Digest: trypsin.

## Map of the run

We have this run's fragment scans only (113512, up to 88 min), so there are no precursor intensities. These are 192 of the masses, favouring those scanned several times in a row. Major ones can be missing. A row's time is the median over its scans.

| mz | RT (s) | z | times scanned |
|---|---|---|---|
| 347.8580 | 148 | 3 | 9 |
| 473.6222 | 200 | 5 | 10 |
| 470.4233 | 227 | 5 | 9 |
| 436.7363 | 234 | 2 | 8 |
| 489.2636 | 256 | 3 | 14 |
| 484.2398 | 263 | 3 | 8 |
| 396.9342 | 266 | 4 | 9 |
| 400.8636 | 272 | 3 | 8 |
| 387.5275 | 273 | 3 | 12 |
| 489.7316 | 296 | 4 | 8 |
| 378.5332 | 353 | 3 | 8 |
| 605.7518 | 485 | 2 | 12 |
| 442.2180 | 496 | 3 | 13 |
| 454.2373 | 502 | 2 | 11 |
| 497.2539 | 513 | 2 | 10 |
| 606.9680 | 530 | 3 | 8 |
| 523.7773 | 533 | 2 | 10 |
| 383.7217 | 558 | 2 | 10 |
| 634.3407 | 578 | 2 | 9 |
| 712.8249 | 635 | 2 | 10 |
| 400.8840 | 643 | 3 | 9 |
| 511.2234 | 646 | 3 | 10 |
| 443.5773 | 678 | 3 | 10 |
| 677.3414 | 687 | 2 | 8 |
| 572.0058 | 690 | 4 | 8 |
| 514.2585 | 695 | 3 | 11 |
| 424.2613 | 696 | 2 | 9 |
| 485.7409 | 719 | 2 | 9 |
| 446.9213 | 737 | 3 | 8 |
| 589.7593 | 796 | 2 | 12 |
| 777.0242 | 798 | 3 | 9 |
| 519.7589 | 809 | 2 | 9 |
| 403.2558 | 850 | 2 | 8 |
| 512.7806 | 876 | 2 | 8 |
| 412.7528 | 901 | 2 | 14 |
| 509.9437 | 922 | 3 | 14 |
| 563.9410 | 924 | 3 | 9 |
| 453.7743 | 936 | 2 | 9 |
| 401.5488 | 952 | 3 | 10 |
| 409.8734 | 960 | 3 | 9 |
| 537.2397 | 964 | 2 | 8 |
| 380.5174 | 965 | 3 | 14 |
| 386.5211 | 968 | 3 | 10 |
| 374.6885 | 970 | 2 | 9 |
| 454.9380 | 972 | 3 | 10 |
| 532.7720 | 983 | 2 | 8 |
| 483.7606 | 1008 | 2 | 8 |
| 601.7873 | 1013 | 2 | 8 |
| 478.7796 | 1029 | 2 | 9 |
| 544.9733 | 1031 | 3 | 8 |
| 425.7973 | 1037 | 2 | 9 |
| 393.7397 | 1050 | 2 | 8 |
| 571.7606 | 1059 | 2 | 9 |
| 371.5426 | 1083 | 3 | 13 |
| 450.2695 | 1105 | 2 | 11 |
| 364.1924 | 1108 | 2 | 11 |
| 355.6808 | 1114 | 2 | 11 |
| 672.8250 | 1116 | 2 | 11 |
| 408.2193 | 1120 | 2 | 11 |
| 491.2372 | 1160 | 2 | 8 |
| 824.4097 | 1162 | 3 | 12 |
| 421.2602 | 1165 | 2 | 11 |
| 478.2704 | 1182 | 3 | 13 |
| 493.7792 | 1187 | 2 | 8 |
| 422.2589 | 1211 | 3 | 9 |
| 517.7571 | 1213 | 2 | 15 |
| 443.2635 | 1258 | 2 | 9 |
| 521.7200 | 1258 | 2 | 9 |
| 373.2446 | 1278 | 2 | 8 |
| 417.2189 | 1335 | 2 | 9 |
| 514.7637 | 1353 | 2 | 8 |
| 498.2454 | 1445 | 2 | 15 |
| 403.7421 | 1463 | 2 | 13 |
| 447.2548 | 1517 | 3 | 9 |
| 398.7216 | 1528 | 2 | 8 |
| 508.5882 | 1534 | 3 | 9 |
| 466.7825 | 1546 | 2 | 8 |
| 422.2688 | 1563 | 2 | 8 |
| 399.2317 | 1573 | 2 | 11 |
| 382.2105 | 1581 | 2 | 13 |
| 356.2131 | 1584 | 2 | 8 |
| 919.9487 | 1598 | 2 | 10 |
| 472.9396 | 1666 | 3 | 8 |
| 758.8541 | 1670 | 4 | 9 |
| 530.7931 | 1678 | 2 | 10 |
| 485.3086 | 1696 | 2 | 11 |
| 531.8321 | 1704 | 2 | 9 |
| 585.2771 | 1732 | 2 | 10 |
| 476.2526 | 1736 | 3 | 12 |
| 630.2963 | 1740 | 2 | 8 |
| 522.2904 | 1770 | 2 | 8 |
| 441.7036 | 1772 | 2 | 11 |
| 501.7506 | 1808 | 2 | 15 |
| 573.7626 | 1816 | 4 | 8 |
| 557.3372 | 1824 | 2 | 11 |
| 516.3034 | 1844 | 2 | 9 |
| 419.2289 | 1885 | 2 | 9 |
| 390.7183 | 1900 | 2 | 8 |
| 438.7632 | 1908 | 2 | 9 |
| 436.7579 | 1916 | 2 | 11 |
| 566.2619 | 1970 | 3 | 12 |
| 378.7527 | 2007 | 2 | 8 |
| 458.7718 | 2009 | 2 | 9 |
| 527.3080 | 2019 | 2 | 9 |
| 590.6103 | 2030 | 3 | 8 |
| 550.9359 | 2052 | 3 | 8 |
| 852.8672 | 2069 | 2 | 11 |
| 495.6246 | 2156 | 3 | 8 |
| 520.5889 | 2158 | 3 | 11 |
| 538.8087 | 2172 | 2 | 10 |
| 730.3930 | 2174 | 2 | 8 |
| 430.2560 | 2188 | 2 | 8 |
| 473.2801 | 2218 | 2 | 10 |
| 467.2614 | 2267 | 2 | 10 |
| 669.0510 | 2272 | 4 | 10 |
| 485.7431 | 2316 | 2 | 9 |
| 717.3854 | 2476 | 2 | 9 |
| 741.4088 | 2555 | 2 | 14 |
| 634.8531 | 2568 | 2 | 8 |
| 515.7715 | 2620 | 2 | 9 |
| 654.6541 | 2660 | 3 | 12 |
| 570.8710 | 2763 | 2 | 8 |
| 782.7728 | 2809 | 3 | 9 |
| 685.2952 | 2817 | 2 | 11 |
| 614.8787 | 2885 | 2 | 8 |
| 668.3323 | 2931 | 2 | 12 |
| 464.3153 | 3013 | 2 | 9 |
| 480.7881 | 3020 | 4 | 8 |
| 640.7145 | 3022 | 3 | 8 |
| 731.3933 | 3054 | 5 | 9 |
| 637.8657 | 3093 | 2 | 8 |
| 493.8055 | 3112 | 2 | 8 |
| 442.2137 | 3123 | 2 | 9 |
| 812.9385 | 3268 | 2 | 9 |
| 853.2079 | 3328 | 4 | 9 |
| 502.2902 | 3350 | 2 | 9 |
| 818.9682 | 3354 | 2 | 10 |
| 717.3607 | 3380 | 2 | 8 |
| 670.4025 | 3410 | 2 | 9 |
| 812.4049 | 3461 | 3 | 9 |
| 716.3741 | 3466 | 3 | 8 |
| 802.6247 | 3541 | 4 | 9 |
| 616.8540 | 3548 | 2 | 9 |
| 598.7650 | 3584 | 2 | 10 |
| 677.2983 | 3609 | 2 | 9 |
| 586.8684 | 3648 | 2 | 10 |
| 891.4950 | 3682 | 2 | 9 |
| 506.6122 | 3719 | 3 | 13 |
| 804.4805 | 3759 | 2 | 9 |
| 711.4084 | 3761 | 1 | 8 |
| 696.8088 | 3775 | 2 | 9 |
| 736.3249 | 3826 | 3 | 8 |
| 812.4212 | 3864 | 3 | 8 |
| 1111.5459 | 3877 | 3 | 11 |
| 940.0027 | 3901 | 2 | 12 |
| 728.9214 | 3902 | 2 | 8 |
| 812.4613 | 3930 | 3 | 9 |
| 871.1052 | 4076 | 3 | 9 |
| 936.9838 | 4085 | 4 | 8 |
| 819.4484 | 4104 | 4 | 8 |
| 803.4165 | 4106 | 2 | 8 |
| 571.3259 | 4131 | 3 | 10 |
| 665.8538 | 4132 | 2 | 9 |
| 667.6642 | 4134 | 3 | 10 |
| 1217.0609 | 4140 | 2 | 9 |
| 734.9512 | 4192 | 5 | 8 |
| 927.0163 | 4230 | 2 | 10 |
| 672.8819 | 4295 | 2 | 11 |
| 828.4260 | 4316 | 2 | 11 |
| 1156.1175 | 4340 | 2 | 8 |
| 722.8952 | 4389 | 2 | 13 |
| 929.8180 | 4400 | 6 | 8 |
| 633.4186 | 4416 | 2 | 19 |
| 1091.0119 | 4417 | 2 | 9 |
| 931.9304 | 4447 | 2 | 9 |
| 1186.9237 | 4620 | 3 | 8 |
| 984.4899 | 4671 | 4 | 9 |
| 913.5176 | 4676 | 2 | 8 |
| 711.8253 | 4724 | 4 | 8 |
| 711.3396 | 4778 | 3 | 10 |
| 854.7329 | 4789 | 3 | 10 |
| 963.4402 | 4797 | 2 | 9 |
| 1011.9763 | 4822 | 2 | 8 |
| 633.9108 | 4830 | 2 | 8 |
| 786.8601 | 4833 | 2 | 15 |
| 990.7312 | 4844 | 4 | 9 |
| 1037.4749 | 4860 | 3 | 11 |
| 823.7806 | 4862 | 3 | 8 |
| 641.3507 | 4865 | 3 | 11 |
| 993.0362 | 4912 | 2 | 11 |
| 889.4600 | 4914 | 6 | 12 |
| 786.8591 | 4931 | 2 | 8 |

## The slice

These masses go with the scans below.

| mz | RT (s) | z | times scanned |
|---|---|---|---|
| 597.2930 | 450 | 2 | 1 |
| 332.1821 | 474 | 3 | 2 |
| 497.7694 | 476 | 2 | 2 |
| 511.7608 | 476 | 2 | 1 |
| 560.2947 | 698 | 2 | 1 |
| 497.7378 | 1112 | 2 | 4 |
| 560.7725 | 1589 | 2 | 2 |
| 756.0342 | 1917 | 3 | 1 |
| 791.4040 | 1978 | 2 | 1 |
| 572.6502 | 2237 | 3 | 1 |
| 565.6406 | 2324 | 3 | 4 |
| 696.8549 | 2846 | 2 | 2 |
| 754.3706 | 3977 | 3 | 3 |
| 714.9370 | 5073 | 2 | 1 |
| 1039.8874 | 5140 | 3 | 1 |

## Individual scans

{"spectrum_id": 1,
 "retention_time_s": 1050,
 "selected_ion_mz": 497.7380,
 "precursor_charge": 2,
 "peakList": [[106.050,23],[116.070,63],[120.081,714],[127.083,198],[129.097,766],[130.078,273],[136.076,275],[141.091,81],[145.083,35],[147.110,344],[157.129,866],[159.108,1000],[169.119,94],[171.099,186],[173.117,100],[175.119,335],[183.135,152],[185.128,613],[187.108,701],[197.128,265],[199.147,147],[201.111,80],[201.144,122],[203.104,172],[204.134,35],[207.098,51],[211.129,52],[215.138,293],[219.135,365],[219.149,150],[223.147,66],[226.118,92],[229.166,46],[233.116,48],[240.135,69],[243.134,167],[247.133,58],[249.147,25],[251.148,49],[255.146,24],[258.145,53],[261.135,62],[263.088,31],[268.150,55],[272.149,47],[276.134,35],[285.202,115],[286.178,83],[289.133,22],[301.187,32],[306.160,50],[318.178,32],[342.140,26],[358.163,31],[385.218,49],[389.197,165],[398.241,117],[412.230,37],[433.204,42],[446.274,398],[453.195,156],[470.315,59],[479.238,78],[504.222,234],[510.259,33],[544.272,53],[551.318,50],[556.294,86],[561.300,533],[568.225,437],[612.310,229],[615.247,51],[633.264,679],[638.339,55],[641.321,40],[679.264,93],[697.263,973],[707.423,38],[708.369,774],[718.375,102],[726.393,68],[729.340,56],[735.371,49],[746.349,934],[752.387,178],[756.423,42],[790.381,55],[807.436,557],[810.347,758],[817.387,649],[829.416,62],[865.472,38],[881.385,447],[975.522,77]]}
Fragment annotation:
- y1, 175.119
- y2, 306.160
- y3, 453.195
- y4, 568.225
- y5, 697.263
- y6, 810.347
- y7, 881.385
- b2, 185.128
- y2-NH3, 289.133
- y3-CH4SO, 389.197
- y4-CH4SO, 504.222
- y5-CH4SO, 633.264
- y6-CH4SO, 746.349
- y7-CH4SO, 817.387
- int(IED), 358.163
Putative IDs:
1. LAIEDM(+15.99)MR	confident, 98%

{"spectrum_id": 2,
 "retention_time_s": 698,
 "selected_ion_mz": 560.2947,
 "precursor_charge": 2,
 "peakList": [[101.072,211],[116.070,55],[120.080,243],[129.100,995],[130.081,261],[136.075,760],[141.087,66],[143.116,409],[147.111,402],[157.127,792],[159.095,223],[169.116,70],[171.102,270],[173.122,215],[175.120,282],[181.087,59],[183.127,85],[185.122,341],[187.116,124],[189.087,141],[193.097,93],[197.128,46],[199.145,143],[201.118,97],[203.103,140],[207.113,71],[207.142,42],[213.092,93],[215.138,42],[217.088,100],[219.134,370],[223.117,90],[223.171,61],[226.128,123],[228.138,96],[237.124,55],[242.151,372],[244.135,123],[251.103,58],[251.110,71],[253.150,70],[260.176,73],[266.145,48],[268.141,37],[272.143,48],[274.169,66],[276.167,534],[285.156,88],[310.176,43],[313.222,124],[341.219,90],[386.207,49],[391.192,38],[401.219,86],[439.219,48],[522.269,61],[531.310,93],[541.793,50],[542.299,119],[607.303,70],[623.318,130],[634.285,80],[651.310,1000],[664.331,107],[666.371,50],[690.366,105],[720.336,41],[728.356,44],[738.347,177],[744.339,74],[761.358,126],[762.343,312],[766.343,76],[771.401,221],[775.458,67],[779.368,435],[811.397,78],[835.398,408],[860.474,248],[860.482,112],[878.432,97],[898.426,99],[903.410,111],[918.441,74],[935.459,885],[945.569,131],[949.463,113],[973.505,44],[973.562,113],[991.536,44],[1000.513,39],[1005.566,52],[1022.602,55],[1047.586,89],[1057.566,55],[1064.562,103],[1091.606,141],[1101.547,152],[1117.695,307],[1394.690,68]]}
Fragment annotation:
- y1, 175.120
- y2, 276.167
- y3, 391.192
- y5, 651.310
- y6, 779.368
- y7, 878.432
- y8, 935.459
- b3, 242.151
- b4, 341.219
- y5-NH3, 634.285
- y6-H2O, 761.358
- y6-NH3, 762.343
- y8-NH3, 918.441
- a4, 313.222
- int(GVQ), 285.156
- immonium Q, 101.072
- immonium Y, 136.075
Putative IDs:
1. AIGVQPYDTR	confident, 99%

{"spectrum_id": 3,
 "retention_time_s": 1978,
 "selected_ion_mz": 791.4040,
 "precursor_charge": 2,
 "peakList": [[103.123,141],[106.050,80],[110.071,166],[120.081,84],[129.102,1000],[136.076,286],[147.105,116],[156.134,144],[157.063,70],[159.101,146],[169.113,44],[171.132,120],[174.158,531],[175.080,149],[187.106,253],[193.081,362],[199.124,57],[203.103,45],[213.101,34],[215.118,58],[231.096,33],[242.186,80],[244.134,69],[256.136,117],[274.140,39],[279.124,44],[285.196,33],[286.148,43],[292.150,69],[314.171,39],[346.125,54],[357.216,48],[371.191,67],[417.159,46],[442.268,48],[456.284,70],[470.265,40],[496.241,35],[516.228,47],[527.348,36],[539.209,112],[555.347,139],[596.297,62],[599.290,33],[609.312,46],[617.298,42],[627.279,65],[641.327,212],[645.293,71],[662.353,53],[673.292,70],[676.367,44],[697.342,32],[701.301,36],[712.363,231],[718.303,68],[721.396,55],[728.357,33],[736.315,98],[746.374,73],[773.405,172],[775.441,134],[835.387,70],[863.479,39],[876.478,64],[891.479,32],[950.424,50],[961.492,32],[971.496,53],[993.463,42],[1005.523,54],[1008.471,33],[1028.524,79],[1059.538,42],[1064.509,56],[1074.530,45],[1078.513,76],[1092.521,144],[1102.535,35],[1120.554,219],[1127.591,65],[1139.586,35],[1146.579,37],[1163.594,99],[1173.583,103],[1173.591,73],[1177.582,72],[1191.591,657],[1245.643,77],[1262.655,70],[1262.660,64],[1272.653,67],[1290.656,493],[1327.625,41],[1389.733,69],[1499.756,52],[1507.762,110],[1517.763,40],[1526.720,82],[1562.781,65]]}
Fragment annotation:
- y1, 106.050
- y2, 193.081
- y3, 292.150
- b2, 242.186
- b3, 357.216
- b4, 456.284
- b5, 555.347
- b7, 775.441
- b8, 876.478
- b9, 1005.523
- b10, 1120.554
- b11, 1191.591
- b11++, 596.297
- b12, 1290.656
- b13, 1389.733
- y3-H2O, 274.140
- b10-H2O, 1102.535
- b11-H2O, 1173.583
- b12-H2O, 1272.653
- a11, 1163.594
- a12, 1262.660
- int(DVV), 314.171
- int(TED), 346.125
- int(DVVG), 371.191
- int(TEDA), 417.159
- int(KDVV), 442.268
- immonium Y, 136.076
Putative IDs:
1. LKDVVGYTEDAVVSS	confident, 99%

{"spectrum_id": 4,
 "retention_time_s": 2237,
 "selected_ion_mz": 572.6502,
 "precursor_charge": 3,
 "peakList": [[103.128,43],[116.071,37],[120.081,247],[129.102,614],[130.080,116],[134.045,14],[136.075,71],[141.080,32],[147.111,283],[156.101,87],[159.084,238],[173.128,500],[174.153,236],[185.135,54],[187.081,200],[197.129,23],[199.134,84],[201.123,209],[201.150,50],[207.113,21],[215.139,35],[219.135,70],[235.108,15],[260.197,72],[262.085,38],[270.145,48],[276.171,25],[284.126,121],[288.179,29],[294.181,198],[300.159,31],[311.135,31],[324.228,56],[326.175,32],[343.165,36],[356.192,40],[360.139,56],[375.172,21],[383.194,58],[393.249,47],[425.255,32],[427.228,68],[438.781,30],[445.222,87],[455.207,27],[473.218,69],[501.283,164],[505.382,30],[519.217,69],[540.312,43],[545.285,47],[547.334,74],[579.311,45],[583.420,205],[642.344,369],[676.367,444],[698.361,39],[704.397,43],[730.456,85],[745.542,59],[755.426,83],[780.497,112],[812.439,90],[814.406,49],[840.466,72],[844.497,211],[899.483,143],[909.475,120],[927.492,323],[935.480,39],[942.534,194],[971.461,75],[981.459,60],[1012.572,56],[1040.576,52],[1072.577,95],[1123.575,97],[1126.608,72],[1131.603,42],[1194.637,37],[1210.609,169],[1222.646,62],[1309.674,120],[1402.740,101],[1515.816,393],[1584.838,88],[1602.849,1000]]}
Fragment annotation:
- y1, 147.111
- y2, 294.181
- y3, 393.249
- y3++, 197.129
- y5, 579.311
- y6, 676.367
- y11, 1131.603
- y13, 1402.740
- y14, 1515.816
- y15, 1602.849
- b2, 201.123
- b8, 840.466
- b9, 927.492
- b10, 1040.576
- b12, 1194.637
- y1-H2O, 129.102
- y2-H2O, 276.171
- y15-H2O, 1584.838
- b9-H2O, 909.475
- a2, 173.128
- a10, 1012.572
- int(PGE), 284.126
- int(PGEV), 383.194
- immonium F, 120.081
Putative IDs:
1. ISLDRPTGSLPGEVFK	confident, 99%

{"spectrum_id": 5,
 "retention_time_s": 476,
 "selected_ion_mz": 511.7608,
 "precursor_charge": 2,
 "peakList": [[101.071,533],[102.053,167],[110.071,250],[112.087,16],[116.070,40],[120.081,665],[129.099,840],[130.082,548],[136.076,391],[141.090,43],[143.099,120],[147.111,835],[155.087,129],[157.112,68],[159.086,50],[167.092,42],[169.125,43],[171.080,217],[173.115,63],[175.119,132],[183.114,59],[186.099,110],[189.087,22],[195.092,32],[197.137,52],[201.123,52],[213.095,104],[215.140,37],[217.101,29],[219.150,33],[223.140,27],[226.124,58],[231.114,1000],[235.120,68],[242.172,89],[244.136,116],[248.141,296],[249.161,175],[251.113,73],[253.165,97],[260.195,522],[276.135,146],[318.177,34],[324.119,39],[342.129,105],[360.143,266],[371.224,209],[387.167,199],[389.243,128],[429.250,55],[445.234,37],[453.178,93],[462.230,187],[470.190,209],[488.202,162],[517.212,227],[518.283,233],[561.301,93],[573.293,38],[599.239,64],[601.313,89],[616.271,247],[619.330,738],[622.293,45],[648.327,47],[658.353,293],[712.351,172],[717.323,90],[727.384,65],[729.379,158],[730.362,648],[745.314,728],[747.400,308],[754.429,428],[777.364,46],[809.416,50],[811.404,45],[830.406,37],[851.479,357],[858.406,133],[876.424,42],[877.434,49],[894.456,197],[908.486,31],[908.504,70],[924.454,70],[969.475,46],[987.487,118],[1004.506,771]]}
Fragment annotation:
- y1, 147.111
- y2, 260.195
- y3, 389.243
- y4, 518.283
- y5, 619.330
- y6, 747.400
- y7, 894.456
- b2, 276.135
- b7, 876.424
- y3-H2O, 371.224
- y5-H2O, 601.313
- y6-H2O, 729.379
- y6-NH3, 730.362
- y7-NH3, 877.434
- b3-NH3, 387.167
- b5-H2O, 616.271
- b6-H2O, 745.314
- b7-H2O, 858.406
- a1, 101.071
- a2, 248.141
- int(TEE-H2O), 342.129
- int(TEE), 360.143
- int(QTEE), 488.202
- immonium F, 120.081
Putative IDs:
1. QFQTEEIK	confident, 99%

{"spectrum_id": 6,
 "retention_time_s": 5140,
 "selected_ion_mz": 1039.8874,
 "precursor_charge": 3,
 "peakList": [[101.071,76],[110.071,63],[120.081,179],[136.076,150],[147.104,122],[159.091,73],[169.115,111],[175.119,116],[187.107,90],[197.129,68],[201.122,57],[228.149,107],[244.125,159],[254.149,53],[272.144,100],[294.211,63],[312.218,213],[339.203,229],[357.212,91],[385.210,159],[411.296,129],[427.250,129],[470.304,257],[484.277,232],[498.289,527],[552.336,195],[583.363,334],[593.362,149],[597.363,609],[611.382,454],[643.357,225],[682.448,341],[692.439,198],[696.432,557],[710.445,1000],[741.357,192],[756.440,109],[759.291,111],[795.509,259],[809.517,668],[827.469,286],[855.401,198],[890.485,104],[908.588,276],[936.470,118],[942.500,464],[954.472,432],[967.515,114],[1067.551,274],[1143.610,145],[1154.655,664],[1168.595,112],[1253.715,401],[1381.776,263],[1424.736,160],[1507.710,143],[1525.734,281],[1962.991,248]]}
Fragment annotation:
- y1, 175.119
- y6, 643.357
- y7, 756.440
- y8, 827.469
- y9, 942.500
- y11, 1154.655
- y12, 1253.715
- y13, 1381.776
- b6, 741.357
- b7, 855.401
- b8, 954.472
- b9, 1067.551
- b10, 1168.595
- b13, 1525.734
- b17, 1962.991
- b8-H2O, 936.470
- b13-H2O, 1507.710
- int(PLQ), 339.203
- immonium Q, 101.071
- immonium H, 110.071
Putative IDs:
1. HTM(+15.99)EIINVLTDQNPLQVIVDAIINSGPR as its M+1 isotope	confident, 98%

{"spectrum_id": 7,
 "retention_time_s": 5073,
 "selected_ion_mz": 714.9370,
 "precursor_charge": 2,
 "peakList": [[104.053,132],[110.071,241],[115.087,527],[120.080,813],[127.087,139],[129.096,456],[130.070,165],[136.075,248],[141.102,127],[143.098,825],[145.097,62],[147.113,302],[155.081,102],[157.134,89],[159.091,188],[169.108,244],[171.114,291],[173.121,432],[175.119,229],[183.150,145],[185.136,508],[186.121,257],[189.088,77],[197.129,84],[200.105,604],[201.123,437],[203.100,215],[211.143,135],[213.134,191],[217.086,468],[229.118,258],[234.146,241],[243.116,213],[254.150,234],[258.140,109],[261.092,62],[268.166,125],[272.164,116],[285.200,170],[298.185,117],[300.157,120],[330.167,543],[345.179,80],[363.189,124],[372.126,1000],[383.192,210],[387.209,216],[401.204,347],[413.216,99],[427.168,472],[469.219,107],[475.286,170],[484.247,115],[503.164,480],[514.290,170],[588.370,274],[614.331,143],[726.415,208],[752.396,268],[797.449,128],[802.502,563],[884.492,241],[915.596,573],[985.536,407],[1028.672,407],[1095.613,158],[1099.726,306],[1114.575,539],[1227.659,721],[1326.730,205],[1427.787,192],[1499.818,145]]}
Fragment annotation:
- y1, 147.113
- y4, 475.286
- y5, 588.370
- y7, 802.502
- y8, 915.596
- y9, 1028.672
- y10, 1099.726
- b2, 217.086
- b3, 330.167
- b4, 401.204
- b5, 514.290
- b4-H2O, 383.192
- a2, 189.088
- int(DIA), 300.157
Putative IDs:
1. TDIALLTIINTIK	tentative, 50%
2. TDIALLTILNTIK	tentative, 50%
The I/L forms fit the peaks equally well.

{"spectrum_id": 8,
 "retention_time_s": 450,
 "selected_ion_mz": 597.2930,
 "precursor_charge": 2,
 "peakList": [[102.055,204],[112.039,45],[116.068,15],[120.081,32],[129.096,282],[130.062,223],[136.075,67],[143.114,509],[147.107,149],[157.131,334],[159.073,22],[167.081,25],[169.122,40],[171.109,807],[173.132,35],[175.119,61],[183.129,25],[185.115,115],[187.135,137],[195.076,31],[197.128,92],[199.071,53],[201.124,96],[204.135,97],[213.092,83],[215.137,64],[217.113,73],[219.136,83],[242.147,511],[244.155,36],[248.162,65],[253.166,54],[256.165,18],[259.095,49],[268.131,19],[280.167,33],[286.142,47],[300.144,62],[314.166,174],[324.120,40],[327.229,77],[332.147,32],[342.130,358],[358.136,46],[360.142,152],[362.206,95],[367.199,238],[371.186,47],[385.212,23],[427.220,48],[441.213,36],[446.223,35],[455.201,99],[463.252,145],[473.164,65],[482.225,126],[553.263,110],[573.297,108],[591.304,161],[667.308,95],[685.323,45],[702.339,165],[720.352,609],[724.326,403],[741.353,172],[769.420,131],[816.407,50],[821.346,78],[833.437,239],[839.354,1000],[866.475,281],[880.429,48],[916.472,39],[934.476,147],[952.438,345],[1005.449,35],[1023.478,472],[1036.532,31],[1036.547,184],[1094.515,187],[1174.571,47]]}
Fragment annotation:
- y2, 204.135
- y3, 367.199
- y4, 482.225
- y5, 553.263
- y6, 667.308
- y7, 724.326
- y8, 839.354
- y9, 952.438
- y10, 1023.478
- y11, 1094.515
- y8-H2O, 821.346
- int(AAI), 256.165
- int(IDG), 286.142
- int(DGNA), 358.136
- immonium Y, 136.075
Putative IDs:
1. VAAIDGNADYGK	confident, 99%

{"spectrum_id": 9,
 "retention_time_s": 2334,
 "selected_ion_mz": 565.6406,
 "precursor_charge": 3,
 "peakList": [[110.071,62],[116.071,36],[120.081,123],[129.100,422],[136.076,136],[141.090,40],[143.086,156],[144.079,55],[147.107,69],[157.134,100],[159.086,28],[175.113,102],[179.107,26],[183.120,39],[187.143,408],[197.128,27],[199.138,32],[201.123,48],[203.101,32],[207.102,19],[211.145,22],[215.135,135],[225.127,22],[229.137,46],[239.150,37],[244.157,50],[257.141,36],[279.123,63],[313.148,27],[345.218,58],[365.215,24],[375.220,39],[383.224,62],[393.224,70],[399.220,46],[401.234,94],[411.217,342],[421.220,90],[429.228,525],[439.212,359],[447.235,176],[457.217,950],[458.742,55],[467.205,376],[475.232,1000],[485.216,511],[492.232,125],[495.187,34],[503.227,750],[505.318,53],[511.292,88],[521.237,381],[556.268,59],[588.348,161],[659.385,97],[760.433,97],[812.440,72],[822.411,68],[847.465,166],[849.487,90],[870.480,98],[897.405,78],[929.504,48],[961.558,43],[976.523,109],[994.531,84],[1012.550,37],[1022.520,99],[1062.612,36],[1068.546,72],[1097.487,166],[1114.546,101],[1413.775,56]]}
Fragment annotation: -
Putative IDs: none found

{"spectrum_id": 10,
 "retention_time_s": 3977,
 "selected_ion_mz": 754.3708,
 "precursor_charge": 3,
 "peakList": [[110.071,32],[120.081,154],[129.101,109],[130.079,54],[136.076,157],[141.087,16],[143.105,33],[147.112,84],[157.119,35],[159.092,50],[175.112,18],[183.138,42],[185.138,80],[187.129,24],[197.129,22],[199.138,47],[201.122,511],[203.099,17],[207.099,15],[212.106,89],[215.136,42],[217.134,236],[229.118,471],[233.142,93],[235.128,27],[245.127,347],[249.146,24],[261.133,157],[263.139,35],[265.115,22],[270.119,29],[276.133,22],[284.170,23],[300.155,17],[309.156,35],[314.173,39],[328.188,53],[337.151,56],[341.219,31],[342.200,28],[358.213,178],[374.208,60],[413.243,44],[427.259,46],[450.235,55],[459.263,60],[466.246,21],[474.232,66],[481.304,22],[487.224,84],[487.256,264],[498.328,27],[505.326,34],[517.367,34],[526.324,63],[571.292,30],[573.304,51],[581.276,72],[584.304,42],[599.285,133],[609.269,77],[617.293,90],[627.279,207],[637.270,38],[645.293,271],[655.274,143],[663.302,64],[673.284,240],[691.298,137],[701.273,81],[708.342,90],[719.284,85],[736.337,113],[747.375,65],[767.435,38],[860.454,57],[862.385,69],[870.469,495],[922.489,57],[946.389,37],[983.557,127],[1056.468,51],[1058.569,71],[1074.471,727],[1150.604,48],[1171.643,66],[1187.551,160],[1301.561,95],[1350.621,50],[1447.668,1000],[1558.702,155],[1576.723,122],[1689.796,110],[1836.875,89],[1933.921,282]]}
Fragment annotation:
- y1, 147.112
- y7, 862.385
- y9, 1074.471
- y10, 1187.551
- y11, 1350.621
- y12, 1447.668
- y13, 1576.723
- y14, 1689.796
- y15, 1836.875
- y16, 1933.921
- b2, 229.118
- b3, 328.188
- y1-H2O, 129.101
- y9-H2O, 1056.468
- y13-H2O, 1558.702
- a2, 201.122
- int(VP), 197.129
- int(PF-CO), 217.134
- int(PF), 245.127
- int(PFL), 358.213
- int(PYL), 374.208
- int(PFLE), 487.256
- int(PFLEP), 584.304
- int(PFLEPY), 747.375
- immonium F, 120.081
- immonium Y, 136.076
Putative IDs:
1. DLVPFLEPYLPDEERDADK	confident, 99%

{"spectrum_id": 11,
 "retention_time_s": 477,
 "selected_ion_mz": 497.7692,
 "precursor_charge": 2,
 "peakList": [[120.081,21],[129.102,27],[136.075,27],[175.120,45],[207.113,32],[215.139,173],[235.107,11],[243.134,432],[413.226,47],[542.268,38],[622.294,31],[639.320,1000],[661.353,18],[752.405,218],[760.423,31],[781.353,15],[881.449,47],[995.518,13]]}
Fragment annotation:
- y1, 175.120
- y3, 413.226
- y4, 542.268
- y5, 639.320
- y6, 752.405
- y7, 881.449
- b2, 243.134
- y5-NH3, 622.294
- a2, 215.139
Putative IDs:
1. LEIPETHR	confident, 99%

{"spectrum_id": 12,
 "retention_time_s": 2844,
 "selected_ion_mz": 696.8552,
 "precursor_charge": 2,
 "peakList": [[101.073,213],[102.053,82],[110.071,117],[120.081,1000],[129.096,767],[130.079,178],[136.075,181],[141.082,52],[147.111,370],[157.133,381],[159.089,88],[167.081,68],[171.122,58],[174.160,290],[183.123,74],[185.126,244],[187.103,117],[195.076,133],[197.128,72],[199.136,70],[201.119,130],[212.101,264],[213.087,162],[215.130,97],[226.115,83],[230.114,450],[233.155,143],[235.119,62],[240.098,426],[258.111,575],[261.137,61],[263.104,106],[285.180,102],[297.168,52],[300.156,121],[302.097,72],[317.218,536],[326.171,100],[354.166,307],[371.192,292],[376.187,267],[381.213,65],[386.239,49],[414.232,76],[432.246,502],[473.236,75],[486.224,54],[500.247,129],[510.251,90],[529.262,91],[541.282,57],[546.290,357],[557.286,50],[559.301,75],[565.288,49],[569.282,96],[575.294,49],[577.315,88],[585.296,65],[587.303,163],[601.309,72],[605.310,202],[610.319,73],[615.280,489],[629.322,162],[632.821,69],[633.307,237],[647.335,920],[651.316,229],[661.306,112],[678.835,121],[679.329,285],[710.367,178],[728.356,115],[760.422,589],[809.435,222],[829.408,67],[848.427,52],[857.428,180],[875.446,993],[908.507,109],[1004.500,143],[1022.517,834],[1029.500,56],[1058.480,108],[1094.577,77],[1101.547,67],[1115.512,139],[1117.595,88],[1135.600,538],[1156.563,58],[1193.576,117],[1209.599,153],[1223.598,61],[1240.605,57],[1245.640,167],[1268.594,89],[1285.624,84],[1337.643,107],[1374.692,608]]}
Fragment annotation:
- y1, 147.111
- y3, 317.218
- y4, 432.246
- y5, 546.290
- y6, 647.335
- y7, 760.422
- y8, 875.446
- y9, 1022.517
- y10, 1135.600
- y11++, 632.821
- b2, 258.111
- b3, 371.192
- y4-H2O, 414.232
- y5-NH3, 529.262
- y6-H2O, 629.322
- y8-H2O, 857.428
- y9-H2O, 1004.500
- y10-H2O, 1117.595
- y10-H2O++, 559.301
- b2-H2O, 240.098
- b3-NH3, 354.166
- b4-H2O, 500.247
- b5-H2O, 615.280
- b6-H2O, 728.356
- b7-H2O, 829.408
- b9-H2O, 1058.480
- b10-H2O, 1115.512
- a1, 101.073
- a2, 230.114
- int(FD), 263.104
- int(LFD), 376.187
- immonium F, 120.081
Putative IDs:
1. QELFDITNN(+0.98)GLK	confident, 99%

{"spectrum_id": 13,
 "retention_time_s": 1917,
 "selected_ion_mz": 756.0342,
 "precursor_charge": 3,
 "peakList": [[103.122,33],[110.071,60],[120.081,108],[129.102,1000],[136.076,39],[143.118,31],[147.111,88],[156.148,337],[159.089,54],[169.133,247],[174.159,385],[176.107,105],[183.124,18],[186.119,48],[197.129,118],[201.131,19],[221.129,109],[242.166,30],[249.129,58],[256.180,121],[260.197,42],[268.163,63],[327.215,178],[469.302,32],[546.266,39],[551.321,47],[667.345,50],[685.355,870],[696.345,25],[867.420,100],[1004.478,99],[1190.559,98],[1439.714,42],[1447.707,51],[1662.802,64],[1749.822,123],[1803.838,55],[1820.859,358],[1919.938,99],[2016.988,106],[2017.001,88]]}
Fragment annotation:
- y1, 147.111
- y2, 260.197
- y4, 551.321
- y7, 867.420
- y8, 1004.478
- y9, 1190.559
- y12, 1447.707
- y14, 1662.802
- y15, 1749.822
- y16, 1820.859
- y17, 1919.938
- y18, 2016.988
- y1-H2O, 129.102
- y3-NH3++, 186.119
- y16-NH3, 1803.838
- a2, 221.129
- immonium H, 110.071
- immonium F, 120.081
- immonium Y, 136.076
- immonium W, 159.089
Putative IDs:
1. FTPVASSQGSIWHNSDYQIK as its M+1 isotope	confident, 99%

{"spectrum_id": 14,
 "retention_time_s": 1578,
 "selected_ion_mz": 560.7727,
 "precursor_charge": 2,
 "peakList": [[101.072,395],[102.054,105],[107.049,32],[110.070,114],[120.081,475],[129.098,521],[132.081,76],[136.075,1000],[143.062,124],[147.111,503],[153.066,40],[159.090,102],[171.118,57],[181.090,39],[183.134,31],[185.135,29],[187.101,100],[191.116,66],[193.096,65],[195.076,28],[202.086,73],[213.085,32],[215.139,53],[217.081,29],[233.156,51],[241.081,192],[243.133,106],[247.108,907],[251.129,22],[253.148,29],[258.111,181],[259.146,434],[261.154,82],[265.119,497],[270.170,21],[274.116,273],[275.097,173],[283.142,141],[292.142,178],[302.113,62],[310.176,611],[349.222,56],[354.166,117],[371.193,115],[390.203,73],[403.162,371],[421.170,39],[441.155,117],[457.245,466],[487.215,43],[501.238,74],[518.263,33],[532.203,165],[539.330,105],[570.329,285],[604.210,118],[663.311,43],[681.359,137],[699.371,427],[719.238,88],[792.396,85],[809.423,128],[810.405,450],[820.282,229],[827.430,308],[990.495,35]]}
Fragment annotation:
- y1, 147.111
- y2, 310.176
- y3, 457.245
- y4, 570.329
- y5, 699.371
- y6, 827.430
- y7, 990.495
- b3, 421.170
- y5-H2O, 681.359
- y6-H2O, 809.423
- y6-NH3, 810.405
- b3-H2O, 403.162
- b4-H2O, 532.203
- a1, 102.054
- a2, 265.119
- int(EL-CO), 215.139
- int(EL), 243.133
- int(QE), 258.111
- int(QEL), 371.193
- int(ELF), 390.203
- int(QELF), 518.263
- immonium Q, 101.072
- immonium F, 120.081
- immonium Y, 136.075
Putative IDs:
1. EYQELFYK as its M+1 isotope	confident, 99%

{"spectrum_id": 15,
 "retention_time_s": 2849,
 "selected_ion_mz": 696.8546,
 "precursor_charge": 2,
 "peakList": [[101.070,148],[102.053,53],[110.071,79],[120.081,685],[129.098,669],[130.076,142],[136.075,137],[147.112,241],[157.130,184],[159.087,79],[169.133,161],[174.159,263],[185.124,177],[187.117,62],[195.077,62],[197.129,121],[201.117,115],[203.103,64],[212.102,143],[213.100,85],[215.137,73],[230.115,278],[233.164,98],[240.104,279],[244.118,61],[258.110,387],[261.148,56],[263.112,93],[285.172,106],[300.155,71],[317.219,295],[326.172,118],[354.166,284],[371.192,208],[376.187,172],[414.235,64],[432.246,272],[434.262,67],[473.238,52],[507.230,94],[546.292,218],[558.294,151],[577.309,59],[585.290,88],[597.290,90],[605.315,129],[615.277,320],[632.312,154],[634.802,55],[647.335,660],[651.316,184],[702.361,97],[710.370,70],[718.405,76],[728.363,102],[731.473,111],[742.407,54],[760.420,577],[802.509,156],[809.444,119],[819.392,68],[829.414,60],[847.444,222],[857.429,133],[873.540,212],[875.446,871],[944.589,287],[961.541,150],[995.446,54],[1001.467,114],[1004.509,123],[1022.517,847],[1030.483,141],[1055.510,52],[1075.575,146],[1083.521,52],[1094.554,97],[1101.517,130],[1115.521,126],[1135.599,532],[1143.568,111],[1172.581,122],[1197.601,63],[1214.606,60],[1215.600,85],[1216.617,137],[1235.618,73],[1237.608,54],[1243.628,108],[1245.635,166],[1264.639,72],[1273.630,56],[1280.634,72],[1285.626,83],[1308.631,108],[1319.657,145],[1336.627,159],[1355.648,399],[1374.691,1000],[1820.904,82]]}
Same precursor as scan 12 and at about the same time. Shared peaks include scan 12's y3, y4, y5, y6, y7, y8, y9 and y10.
Fragment annotation:
- y1, 147.112
- y3, 317.219
- y4, 432.246
- y5, 546.292
- y6, 647.335
- y7, 760.420
- y8, 875.446
- y9, 1022.517
- y10, 1135.599
- y11, 1264.639
- b2, 258.110
- b3, 371.192
- y4-H2O, 414.235
- y7-H2O, 742.407
- y8-H2O, 857.429
- y9-H2O, 1004.509
- b3-NH3, 354.166
- b5-H2O, 615.277
- b6-H2O, 728.363
- b7-H2O, 829.414
- a1, 101.070
- a2, 230.115
- int(IT-H2O), 197.129
- int(IT), 215.137
- int(LFD), 376.187
- immonium F, 120.081
Putative IDs:
1. QELFDITNN(+0.98)GLK	confident, 98%

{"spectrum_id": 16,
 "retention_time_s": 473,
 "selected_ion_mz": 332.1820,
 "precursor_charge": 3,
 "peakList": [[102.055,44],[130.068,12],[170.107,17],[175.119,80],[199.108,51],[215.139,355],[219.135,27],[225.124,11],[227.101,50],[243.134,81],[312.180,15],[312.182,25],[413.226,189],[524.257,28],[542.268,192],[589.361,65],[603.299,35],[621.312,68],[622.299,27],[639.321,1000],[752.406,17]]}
Same neutral mass as scan 11, in a different charge state and at about the same time. Recurring here: scan 11's b2, y1, y3, y4, y5 and y6.
Fragment annotation:
- y1, 175.119
- y2, 312.180
- y3, 413.226
- y4, 542.268
- y5, 639.321
- y6, 752.406
- b2, 243.134
- y4-H2O, 524.257
- y5-H2O, 621.312
- y5-NH3, 622.299
- b2-H2O, 225.124
- a2, 215.139
- int(PE-CO), 199.108
- int(PE), 227.101
- immonium E, 102.055
Putative IDs:
1. LEIPETHR	confident, 99%

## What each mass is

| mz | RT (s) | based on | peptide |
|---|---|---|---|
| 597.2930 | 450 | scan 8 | VAAIDGNADYGK |
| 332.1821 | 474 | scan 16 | LEIPETHR |
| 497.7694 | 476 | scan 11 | LEIPETHR |
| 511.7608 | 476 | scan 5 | QFQTEEIK |
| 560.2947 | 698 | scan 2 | AIGVQPYDTR |
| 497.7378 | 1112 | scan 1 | LAIEDM(+15.99)MR |
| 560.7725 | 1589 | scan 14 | EYQELFYK as its M+1 isotope |
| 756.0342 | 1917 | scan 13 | FTPVASSQGSIWHNSDYQIK as its M+1 isotope |
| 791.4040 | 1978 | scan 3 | LKDVVGYTEDAVVSS |
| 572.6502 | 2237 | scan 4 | ISLDRPTGSLPGEVFK |
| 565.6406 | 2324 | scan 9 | unknown |
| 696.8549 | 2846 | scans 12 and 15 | QELFDITNN(+0.98)GLK |
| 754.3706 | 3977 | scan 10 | DLVPFLEPYLPDEERDADK |
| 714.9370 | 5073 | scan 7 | TDIALLTIINTIK (I or L uncertain) |
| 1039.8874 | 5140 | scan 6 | HTM(+15.99)EIINVLTDQNPLQVIVDAIINSGPR as its M+1 isotope |